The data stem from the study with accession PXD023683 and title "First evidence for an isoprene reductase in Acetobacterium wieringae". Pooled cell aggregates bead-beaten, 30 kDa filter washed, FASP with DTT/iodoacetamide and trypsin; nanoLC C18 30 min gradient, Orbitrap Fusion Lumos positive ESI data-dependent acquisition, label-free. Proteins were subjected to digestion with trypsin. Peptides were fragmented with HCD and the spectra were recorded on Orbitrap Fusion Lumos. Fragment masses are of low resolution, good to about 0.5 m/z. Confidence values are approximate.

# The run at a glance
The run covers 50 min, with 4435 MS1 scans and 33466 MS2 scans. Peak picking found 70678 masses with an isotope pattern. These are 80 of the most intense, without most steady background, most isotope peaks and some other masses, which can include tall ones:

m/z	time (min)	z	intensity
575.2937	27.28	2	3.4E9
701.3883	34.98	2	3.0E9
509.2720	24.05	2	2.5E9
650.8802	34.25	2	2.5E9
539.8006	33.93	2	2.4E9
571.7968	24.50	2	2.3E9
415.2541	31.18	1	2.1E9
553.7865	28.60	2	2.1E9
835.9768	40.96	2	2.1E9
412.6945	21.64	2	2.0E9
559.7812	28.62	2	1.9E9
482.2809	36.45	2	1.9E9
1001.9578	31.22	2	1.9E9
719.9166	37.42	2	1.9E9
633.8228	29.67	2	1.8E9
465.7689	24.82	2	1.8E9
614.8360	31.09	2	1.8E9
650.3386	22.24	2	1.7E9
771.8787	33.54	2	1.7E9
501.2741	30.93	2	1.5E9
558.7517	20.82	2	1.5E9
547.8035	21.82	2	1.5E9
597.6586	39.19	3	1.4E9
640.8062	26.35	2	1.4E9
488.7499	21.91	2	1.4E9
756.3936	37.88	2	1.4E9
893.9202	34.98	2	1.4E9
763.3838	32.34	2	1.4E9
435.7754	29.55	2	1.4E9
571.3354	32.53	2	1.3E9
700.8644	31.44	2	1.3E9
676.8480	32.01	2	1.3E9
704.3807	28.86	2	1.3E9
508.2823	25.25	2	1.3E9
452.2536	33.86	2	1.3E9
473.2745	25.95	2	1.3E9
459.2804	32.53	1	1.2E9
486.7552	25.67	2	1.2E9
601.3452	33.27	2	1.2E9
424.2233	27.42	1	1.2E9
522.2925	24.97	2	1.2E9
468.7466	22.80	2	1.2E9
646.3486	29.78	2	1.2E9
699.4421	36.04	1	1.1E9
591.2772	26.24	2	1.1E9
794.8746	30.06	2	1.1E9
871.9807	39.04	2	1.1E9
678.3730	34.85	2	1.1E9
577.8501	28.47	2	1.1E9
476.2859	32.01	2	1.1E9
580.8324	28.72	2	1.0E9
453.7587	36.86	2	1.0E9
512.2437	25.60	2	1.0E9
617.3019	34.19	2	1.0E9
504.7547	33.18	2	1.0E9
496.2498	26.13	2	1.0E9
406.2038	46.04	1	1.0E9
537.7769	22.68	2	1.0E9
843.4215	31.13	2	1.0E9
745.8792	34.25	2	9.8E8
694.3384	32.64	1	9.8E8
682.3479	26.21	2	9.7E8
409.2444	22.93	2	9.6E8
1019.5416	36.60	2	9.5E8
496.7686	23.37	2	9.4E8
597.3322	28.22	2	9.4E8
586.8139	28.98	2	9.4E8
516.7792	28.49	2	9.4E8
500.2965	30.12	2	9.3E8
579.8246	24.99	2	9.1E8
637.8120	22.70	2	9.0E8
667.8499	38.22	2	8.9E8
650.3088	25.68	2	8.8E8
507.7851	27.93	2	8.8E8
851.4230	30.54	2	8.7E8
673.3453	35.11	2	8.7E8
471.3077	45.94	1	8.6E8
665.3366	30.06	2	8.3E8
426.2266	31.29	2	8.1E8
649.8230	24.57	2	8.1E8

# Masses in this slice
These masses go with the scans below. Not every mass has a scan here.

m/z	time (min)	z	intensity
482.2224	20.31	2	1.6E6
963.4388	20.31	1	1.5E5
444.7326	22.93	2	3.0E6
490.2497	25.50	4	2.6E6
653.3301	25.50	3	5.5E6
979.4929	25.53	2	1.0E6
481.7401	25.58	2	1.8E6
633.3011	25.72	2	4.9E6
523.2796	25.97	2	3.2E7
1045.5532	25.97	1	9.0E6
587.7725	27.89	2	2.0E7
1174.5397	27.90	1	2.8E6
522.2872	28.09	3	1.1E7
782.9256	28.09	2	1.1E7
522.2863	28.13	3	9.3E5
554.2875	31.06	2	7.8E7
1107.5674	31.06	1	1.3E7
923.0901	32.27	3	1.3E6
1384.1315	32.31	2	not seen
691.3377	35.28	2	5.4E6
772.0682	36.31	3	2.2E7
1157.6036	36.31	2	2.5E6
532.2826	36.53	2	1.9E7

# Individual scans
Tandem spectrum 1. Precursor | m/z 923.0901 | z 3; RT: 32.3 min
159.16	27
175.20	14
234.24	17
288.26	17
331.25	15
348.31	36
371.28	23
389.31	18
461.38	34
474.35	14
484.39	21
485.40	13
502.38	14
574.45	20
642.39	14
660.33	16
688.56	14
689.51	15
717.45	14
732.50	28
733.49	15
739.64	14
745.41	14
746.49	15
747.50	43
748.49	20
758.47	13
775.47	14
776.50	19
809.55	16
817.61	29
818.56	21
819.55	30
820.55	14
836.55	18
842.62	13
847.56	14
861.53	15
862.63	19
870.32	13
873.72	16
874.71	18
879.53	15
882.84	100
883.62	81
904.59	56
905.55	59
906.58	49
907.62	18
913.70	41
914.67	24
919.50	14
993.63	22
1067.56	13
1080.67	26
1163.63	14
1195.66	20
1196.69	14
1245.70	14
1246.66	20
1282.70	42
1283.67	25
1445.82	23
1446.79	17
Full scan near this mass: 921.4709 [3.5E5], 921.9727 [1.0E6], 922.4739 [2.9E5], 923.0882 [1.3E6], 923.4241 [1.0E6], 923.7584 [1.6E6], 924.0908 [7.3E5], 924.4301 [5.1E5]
Match: TADTISASGGSSTWYSDSSSSGTIINSK (prob. 99%)
Marked peaks:
159.16: Imm-W
234.24: y2
288.26: b3
331.25: y3-NH3
348.31: y3
371.28: b4-H2O
389.31: b4
461.38: y4
474.35: a5
484.39: b5-H2O
502.38: b5
574.45: y5
642.39: b7-H2O
660.33: b7
732.50: y7
733.49: y7 isotope
747.50: b8
748.49: b8 isotope
776.50: a9
819.55: y8
820.55: y8 isotope
861.53: b10
906.58: y9
907.62: y9 isotope
993.63: y10
1080.67: y11
1195.66: y12
1196.69: y12 isotope
1282.70: y13
1283.67: y13 isotope
1445.82: y14
1446.79: y14 isotope

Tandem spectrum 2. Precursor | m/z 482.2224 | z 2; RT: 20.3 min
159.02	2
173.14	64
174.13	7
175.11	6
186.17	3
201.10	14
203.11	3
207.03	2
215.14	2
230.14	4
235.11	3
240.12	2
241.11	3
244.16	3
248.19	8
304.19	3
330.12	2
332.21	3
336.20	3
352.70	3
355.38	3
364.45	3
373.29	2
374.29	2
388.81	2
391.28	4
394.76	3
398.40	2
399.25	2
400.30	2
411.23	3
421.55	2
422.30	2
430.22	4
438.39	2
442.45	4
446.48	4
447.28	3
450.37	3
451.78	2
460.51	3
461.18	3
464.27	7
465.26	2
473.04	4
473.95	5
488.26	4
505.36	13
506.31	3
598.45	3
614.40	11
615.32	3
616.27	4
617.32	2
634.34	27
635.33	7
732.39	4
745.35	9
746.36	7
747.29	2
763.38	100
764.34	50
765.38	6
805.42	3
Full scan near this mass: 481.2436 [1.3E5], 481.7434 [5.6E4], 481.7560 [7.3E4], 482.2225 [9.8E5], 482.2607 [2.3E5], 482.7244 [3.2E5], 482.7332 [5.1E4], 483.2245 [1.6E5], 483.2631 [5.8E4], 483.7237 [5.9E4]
Match: SIEENSER (prob. 99%)
Marked peaks:
173.14: a2
201.10: b2
304.19: y2
391.28: y3
488.26: y4-NH3
505.36: y4
506.31: y4 isotope
616.27: y5-H2O
634.34: y5
635.33: y5 isotope
745.35: y6-H2O
763.38: y6
764.34: y6 isotope

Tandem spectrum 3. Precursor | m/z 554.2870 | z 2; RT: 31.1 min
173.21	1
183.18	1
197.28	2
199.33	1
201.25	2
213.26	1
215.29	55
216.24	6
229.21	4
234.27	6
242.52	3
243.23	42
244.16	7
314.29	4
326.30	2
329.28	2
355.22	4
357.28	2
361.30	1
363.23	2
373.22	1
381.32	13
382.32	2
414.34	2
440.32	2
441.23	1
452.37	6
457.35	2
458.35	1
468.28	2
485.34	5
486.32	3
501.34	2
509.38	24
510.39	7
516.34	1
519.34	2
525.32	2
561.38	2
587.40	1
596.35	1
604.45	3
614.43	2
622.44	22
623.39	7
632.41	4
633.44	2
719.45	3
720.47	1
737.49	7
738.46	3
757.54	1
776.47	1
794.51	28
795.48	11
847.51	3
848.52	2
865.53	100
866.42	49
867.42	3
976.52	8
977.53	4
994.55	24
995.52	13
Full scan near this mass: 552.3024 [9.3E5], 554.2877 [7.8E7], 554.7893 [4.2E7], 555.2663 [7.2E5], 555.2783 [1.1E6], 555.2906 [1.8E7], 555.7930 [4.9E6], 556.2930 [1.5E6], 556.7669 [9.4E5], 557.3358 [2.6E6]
Match: LEAGDIGAFSK (prob. 99%)
Marked peaks:
215.29: a2
234.27: y2
243.23: b2
314.29: b3
381.32: y3
382.32: y3 isotope
452.37: y4
486.32: b5
509.38: y5
510.39: y5 isotope
604.45: y6-H2O
622.44: y6
623.39: y6 isotope
719.45: y7-H2O
737.49: y7
738.46: y7 isotope
794.51: y8
795.48: y8 isotope
847.51: y9-H2O
865.53: y9
866.42: y9 isotope
976.52: y10-H2O
994.55: y10
995.52: y10 isotope

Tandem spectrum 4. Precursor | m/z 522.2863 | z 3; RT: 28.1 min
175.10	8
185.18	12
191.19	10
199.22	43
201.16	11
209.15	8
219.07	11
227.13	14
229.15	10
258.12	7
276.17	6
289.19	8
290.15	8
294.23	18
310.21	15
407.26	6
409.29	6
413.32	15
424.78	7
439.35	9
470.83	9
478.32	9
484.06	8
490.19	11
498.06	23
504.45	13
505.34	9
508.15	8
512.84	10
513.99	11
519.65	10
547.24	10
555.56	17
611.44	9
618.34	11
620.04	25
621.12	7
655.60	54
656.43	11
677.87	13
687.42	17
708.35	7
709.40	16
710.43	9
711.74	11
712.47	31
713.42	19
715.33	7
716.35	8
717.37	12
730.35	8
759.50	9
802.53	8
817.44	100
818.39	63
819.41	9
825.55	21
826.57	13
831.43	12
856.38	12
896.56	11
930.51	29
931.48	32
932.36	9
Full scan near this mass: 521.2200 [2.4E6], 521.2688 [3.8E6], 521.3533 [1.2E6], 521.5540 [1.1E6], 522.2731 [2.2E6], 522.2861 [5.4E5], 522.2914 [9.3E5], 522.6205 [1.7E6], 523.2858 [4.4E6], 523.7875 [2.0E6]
Match: AALAEAAAHSQALAAAK (prob. 99%)
Marked peaks:
201.16: y2-NH3
289.19: y3
519.65: y11^2
555.56: y12^2
620.04: y13^2
655.60: y14^2
711.74: y15^2
759.50: y8
896.56: y9

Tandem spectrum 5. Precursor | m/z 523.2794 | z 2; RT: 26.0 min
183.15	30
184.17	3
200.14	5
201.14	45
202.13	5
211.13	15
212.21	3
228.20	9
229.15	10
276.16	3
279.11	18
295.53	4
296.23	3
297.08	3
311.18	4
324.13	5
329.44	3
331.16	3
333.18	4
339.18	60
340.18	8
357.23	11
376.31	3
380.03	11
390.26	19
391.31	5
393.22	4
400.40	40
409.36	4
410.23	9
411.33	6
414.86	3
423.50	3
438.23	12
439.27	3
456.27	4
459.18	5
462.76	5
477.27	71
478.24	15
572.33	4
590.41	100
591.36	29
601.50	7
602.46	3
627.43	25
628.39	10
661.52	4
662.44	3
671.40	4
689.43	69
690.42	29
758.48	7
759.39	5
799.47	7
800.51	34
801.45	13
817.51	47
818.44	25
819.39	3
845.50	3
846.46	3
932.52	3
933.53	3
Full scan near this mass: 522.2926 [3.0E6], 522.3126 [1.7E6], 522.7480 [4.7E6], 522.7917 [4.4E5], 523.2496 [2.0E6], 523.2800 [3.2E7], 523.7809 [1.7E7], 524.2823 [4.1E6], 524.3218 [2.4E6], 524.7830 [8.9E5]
Match: EVQVLSGGEK (prob. 99%)
Marked peaks:
201.14: a2
211.13: b2-H2O
229.15: b2
276.16: y2
333.18: y3
339.18: b3-H2O
357.23: b3
390.26: y4
391.31: y4 isotope
400.40: y8-H2O^2
409.36: y8^2
438.23: b4-H2O
456.27: b4
477.27: y5
478.24: y5 isotope
572.33: y6-H2O
590.41: y6
591.36: y6 isotope
671.40: y7-H2O
689.43: y7
690.42: y7 isotope
799.47: y8-H2O
817.51: y8
818.44: y8 isotope

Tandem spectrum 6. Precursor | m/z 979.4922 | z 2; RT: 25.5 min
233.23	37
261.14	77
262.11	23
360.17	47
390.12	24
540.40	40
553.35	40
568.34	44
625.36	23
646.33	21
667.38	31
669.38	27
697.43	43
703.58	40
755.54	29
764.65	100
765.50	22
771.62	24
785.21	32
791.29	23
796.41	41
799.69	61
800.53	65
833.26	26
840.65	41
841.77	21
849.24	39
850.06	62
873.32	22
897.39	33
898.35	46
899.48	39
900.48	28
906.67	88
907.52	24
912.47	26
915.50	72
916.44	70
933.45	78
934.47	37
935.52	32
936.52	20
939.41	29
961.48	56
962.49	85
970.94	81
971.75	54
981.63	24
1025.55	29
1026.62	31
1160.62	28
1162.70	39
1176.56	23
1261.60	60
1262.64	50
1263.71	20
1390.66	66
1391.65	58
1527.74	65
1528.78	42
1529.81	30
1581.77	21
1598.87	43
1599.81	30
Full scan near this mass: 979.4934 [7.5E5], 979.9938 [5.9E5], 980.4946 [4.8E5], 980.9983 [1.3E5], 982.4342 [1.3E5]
Match: FLVAHETNIHENYKDK (prob. 99%)
Marked peaks:
233.23: a2
261.14: b2
262.11: y2
360.17: b3
390.12: y3
553.35: y4
568.34: b5
646.33: b11^2
667.38: y5
669.38: a6
697.43: b6
703.58: b12^2
755.54: y12-H2O^2
764.65: y12^2
796.41: y6
912.47: b8
933.45: y7
934.47: y7 isotope
1025.55: b9
1160.62: y9
1162.70: b10
1261.60: y10
1262.64: y10 isotope
1390.66: y11
1391.65: y11 isotope
1527.74: y12
1528.78: y12 isotope
1581.77: y13-NH3
1598.87: y13
1599.81: y13 isotope

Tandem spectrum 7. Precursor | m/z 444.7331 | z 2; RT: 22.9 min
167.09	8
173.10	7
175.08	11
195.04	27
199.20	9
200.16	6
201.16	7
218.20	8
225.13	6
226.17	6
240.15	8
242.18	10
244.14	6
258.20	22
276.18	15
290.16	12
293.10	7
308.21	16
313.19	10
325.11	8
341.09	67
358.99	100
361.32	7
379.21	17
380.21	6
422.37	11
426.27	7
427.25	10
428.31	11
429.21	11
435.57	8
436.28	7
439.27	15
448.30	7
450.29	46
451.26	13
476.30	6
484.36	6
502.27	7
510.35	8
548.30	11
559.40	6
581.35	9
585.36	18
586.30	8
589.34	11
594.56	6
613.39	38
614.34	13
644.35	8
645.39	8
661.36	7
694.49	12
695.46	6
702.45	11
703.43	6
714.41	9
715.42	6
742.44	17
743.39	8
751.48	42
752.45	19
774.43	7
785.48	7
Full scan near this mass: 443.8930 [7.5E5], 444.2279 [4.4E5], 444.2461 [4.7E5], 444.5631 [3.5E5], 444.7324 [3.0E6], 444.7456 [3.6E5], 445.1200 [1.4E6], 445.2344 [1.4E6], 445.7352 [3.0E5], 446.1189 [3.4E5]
Match: HGLAAYEK (prob. 99%)
Marked peaks:
167.09: a2
195.04: b2
258.20: y2-H2O
276.18: y2
290.16: b3-H2O
308.21: b3
361.32: b4-H2O
379.21: b4
380.21: b4 isotope
439.27: y3
450.29: b5
451.26: b5 isotope
510.35: y4
581.35: y5
585.36: a6
613.39: b6
614.34: b6 isotope
694.49: y6
695.46: y6 isotope
714.41: a7
742.44: b7
743.39: b7 isotope
751.48: y7
752.45: y7 isotope

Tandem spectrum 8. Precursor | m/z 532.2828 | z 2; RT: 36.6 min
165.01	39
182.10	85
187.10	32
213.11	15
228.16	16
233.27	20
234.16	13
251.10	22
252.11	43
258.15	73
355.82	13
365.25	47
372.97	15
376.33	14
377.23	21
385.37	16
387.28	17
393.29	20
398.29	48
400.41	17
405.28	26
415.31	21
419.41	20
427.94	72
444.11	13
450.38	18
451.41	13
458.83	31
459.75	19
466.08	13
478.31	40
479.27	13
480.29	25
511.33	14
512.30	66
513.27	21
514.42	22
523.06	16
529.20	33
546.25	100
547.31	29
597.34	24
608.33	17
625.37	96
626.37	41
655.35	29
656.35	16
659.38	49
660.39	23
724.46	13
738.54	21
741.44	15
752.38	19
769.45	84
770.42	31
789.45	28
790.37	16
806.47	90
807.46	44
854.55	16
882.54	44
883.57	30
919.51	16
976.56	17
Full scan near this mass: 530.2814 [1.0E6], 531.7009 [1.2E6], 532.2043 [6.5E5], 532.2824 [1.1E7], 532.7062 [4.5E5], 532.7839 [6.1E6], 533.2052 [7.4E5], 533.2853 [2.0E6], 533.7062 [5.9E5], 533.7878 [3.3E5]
Match: SGLFIHNLY (prob. 99%)
Marked peaks:
182.10: y1
258.15: b3
387.28: b4-H2O
405.28: b4
546.25: y4
547.31: y4 isotope
655.35: b6
656.35: b6 isotope
659.38: y5
660.39: y5 isotope
741.44: a7
752.38: b7-NH3
769.45: b7
770.42: b7 isotope
789.45: y6-NH3
790.37: y6-NH3 isotope
806.47: y6
807.46: y6 isotope
854.55: a8
882.54: b8
883.57: b8 isotope
919.51: y7
976.56: y8

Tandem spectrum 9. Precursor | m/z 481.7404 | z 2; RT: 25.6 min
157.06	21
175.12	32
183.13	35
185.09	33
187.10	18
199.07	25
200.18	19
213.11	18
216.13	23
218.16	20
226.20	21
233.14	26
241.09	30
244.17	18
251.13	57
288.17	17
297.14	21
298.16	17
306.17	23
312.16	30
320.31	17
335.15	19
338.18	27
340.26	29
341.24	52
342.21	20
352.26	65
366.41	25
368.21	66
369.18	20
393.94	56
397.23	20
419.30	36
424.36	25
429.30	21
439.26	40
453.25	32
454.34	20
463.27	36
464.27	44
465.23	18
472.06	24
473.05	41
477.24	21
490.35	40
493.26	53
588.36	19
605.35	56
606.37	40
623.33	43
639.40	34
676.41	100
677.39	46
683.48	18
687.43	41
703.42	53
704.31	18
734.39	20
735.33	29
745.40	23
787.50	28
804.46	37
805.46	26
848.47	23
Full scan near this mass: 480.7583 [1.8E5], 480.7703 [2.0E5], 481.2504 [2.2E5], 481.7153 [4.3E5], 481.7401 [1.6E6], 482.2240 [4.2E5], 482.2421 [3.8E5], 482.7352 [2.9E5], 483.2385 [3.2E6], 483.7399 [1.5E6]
Match: ASQADAIMR (prob. 99%)
Marked peaks:
157.06: y1-H2O
175.12: y1
288.17: y2-H2O
306.17: y2
340.26: b4-H2O
419.30: y3
473.05: p-H2O^2
490.35: y4
588.36: y5-NH3
605.35: y5
639.40: b7-H2O
676.41: y6
677.39: y6 isotope
804.46: y7

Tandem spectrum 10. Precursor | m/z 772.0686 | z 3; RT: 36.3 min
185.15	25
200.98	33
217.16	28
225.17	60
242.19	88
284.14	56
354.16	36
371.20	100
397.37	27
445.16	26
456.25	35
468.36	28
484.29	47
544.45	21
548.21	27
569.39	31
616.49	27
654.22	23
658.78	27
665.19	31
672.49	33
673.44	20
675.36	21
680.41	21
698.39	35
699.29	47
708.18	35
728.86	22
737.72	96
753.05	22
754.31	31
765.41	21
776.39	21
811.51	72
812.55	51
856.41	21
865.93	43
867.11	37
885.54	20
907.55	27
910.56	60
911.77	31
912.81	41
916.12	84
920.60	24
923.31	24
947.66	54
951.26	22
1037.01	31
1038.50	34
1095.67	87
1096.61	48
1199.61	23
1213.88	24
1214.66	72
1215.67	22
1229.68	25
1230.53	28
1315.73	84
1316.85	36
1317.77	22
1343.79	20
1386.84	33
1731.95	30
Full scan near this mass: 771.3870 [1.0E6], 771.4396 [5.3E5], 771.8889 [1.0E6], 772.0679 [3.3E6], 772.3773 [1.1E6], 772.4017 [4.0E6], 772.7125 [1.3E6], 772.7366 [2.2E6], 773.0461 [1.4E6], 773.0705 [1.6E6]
Match: LQEIVTDEAGYGQVLETAIHK (prob. 99%)
Marked peaks:
225.17: b2-NH3
242.19: b2
284.14: y2
354.16: b3-NH3
371.20: b3
397.37: y3
468.36: y4
484.29: b4
544.45: y15^3
548.21: y10^2
569.39: y5
658.78: y12^2
680.41: y6-H2O
698.39: y6
811.51: y7
910.56: y8
916.12: y17^2
1037.01: y19^2
1038.50: y9
1095.67: y10
1096.61: y10 isotope
1315.73: y12
1316.85: y12 isotope
1386.84: y13
1731.95: y16

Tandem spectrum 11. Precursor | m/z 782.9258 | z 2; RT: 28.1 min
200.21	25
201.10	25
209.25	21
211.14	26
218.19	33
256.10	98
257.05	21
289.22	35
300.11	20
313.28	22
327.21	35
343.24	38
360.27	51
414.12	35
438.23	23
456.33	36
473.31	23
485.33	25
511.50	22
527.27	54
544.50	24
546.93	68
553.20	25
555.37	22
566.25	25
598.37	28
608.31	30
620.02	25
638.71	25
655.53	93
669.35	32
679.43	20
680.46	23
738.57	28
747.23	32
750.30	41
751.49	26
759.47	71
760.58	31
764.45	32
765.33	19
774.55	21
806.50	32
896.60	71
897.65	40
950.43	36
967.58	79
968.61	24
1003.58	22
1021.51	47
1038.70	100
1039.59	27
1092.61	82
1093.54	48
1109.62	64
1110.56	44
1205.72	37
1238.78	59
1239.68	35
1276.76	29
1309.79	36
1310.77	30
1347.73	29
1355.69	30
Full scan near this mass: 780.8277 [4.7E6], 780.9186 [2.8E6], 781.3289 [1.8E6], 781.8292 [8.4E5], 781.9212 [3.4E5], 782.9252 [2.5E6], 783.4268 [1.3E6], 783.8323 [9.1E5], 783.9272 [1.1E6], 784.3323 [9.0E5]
Same neutral mass as scan 4, in a different charge state and at about the same time. Recurring here: that scan's y3, y8, y9, y12^2, y13^2 and y14^2.
Match: AALAEAAAHSQALAAAK (prob. 99%)
Marked peaks:
200.21: y2-H2O
201.10: y2-NH3
218.19: y2
256.10: b3
289.22: y3
327.21: b4
360.27: y4
438.23: b5-H2O
456.33: b5
473.31: y5
527.27: b6
544.50: y6
555.37: y12^2
598.37: b7
620.02: y13^2
655.53: y14^2
669.35: b8
738.57: y16-H2O^2
759.47: y8
760.58: y8 isotope
806.50: b9
896.60: y9
897.65: y9 isotope
967.58: y10
968.61: y10 isotope
1003.58: b11-H2O
1021.51: b11
1038.70: y11
1039.59: y11 isotope
1092.61: b12
1093.54: b12 isotope
1109.62: y12
1110.56: y12 isotope
1205.72: b13
1238.78: y13
1239.68: y13 isotope
1276.76: b14
1309.79: y14
1310.77: y14 isotope
1347.73: b15

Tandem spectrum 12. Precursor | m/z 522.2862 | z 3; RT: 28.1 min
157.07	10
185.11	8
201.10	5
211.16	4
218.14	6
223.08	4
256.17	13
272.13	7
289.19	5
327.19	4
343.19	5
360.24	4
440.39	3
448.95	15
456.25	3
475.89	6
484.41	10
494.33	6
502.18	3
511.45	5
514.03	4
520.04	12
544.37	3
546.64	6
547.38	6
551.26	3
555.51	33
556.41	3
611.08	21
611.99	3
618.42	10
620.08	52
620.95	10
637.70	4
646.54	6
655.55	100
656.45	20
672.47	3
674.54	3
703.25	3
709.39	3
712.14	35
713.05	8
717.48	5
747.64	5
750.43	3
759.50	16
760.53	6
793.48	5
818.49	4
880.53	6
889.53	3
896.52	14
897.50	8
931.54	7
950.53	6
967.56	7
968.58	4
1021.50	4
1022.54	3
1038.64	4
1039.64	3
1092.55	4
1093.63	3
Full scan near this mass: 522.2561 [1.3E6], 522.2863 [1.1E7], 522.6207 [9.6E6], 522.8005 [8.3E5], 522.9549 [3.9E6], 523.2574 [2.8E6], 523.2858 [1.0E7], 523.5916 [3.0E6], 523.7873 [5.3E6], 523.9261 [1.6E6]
Same neutral mass as scan 11, at another charge and at about the same time. Shared peaks include that scan's y6, y8, y9, y10, y11, y12^2, y13^2 and y14^2.
Match: AALAEAAAHSQALAAAK (prob. 99%)
Marked peaks:
201.10: y2-NH3
218.14: y2
256.17: b3
289.19: y3
327.19: b4
343.19: y4-NH3
360.24: y4
448.95: y9^2
456.25: b5
484.41: y10^2
520.04: y11^2
544.37: y6
555.51: y12^2
611.08: y13-H2O^2
620.08: y13^2
655.55: y14^2
672.47: y7
674.54: b15^2
712.14: y15^2
747.64: y16^2
759.50: y8
760.53: y8 isotope
896.52: y9
897.50: y9 isotope
967.56: y10
968.58: y10 isotope
1021.50: b11
1022.54: b11 isotope
1038.64: y11
1039.64: y11 isotope
1092.55: b12
1093.63: b12 isotope

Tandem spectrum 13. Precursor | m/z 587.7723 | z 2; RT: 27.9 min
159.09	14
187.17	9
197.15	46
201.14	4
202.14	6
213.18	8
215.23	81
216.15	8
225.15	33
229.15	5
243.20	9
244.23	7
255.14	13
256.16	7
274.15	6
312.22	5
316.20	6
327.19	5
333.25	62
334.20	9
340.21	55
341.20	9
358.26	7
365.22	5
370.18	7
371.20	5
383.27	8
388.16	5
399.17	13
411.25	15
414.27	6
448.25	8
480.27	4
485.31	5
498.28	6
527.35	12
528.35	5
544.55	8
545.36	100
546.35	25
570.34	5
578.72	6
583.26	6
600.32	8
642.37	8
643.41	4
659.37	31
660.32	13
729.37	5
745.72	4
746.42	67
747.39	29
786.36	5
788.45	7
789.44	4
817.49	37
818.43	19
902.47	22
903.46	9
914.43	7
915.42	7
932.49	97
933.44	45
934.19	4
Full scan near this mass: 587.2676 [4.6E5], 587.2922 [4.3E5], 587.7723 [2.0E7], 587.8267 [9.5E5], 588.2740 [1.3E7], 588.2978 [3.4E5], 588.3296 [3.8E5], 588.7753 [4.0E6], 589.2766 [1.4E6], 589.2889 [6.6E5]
Match: ELDASNPDWK (prob. 99%)
Marked peaks:
159.09: Imm-W
215.23: a2
225.15: b2-H2O
243.20: b2
316.20: y2-NH3
333.25: y2
340.21: b3-H2O
358.26: b3
411.25: b4-H2O
448.25: y3
498.28: b5-H2O
527.35: y4-H2O
545.36: y4
546.35: y4 isotope
642.37: y5-NH3
659.37: y5
660.32: y5 isotope
729.37: y6-NH3
746.42: y6
747.39: y6 isotope
817.49: y7
818.43: y7 isotope
914.43: y8-H2O
915.42: y8-NH3
932.49: y8
933.44: y8 isotope

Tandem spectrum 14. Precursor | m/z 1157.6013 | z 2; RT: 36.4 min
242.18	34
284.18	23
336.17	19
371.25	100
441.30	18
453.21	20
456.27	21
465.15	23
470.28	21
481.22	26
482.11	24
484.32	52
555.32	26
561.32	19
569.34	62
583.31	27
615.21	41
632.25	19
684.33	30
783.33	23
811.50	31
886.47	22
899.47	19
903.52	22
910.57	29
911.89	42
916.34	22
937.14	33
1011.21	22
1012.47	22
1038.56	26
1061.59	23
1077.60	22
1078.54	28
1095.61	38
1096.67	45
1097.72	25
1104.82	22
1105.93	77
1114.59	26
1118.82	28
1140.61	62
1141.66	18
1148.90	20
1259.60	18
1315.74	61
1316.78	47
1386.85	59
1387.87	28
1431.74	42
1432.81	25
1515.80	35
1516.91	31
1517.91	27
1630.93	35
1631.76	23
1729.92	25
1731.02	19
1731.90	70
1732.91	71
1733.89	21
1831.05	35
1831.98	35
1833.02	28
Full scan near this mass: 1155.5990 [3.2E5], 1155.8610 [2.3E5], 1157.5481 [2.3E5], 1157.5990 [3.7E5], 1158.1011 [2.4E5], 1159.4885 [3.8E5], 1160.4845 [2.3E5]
Same neutral mass as scan 10, at another charge and at about the same time. Shared peaks include scan 10's y5, y7, y8, y10, y12, y13, y16 and y17^2.
Match: LQEIVTDEAGYGQVLETAIHK (prob. 99%)
Marked peaks:
242.18: b2
284.18: y2
371.25: b3
456.27: a4
484.32: b4
555.32: a5
569.34: y5
583.31: b5
684.33: b6
811.50: y7
910.57: y8
916.34: y17^2
1038.56: y9 or b10-H2O
1077.60: y10-H2O
1078.54: y10-NH3
1095.61: y10
1148.90: p-H2O^2
1259.60: b12-NH3
1315.74: y12
1316.78: y12 isotope
1386.85: y13
1387.87: y13 isotope
1515.80: y14
1516.91: y14 isotope
1630.93: y15
1631.76: y15 isotope
1731.90: y16
1732.91: y16 isotope
1831.05: y17
1831.98: y17 isotope

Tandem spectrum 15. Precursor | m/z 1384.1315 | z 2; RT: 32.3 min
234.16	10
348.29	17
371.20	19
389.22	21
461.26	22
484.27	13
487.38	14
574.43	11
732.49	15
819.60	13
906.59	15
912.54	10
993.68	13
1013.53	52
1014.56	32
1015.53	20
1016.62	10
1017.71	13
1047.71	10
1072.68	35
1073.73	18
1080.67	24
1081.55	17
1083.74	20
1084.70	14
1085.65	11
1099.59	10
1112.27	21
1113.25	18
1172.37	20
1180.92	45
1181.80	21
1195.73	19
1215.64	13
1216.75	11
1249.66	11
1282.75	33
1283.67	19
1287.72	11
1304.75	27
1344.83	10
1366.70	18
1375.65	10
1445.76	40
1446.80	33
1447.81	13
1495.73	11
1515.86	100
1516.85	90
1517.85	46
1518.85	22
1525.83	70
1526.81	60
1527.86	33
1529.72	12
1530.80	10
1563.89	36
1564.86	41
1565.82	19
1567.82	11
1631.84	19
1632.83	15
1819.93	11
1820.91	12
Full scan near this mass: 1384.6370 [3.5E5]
The same neutral mass as scan 1, at another charge and at about the same time. Recurring here: scan 1's y7, y8, y9, y10, y11, y12, y13 and y14.
Match: TADTISASGGSSTWYSDSSSSGTIINSK (prob. 99%)
Marked peaks:
234.16: y2
348.29: y3
371.20: b4-H2O
389.22: b4
461.26: y4
484.27: b5-H2O
574.43: y5
732.49: y7
819.60: y8
906.59: y9
993.68: y10
1080.67: y11
1081.55: y11 isotope
1195.73: y12
1282.75: y13
1283.67: y13 isotope
1445.76: y14
1446.80: y14 isotope
1631.84: y15
1632.83: y15 isotope
1819.93: y17
1820.91: y17 isotope

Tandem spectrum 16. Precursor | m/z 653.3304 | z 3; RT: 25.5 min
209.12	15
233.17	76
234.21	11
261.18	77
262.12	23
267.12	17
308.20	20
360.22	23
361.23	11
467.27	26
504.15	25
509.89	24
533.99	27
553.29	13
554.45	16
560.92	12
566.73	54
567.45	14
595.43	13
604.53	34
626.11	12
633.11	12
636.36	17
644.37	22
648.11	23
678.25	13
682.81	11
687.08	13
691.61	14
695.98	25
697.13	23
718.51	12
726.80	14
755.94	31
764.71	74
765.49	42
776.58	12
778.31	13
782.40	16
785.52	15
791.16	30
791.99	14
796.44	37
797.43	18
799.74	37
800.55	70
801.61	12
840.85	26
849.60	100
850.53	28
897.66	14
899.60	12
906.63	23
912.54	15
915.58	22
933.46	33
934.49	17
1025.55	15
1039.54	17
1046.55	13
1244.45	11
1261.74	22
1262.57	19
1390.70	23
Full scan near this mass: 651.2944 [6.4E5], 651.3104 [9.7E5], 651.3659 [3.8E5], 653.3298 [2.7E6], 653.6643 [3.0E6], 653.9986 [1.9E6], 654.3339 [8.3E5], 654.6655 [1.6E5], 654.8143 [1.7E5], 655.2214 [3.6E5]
The same neutral mass as scan 6, at another charge and at about the same time. The peaks in common include that scan's b9, y2, y4, y6, y7, y10, y11 and y12^2.
Match: FLVAHETNIHENYKDK (prob. 99%)
Marked peaks:
233.17: a2
261.18: b2
262.12: y2
360.22: b3
467.27: y7^2
553.29: y4
566.73: y14^3 or b14^3
604.53: y15^3 or b15^3
695.98: y11^2
764.71: y12^2
796.44: y6
797.43: y6 isotope
799.74: y13^2
849.60: y14^2
906.63: b15^2
912.54: b8
933.46: y7
934.49: y7 isotope
1025.55: b9
1046.55: y8
1261.74: y10
1262.57: y10 isotope
1390.70: y11

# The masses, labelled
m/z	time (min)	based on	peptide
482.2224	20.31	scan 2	SIEENSER
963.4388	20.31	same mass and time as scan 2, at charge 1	SIEENSER
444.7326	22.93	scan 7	HGLAAYEK
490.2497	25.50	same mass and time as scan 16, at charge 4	FLVAHETNIHENYKDK
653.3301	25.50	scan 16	FLVAHETNIHENYKDK
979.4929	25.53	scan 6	FLVAHETNIHENYKDK
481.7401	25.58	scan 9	ASQADAIMR
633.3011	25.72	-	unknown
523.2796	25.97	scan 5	EVQVLSGGEK
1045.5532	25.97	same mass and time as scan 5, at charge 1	EVQVLSGGEK
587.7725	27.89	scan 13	ELDASNPDWK
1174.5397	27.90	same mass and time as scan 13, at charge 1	ELDASNPDWK
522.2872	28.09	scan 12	AALAEAAAHSQALAAAK
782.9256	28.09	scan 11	AALAEAAAHSQALAAAK
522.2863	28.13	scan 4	AALAEAAAHSQALAAAK
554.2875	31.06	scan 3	LEAGDIGAFSK
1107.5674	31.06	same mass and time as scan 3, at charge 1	LEAGDIGAFSK
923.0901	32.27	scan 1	TADTISASGGSSTWYSDSSSSGTIINSK
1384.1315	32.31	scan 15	TADTISASGGSSTWYSDSSSSGTIINSK
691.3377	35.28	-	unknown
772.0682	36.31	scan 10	LQEIVTDEAGYGQVLETAIHK
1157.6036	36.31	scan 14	LQEIVTDEAGYGQVLETAIHK
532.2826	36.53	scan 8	SGLFIHNLY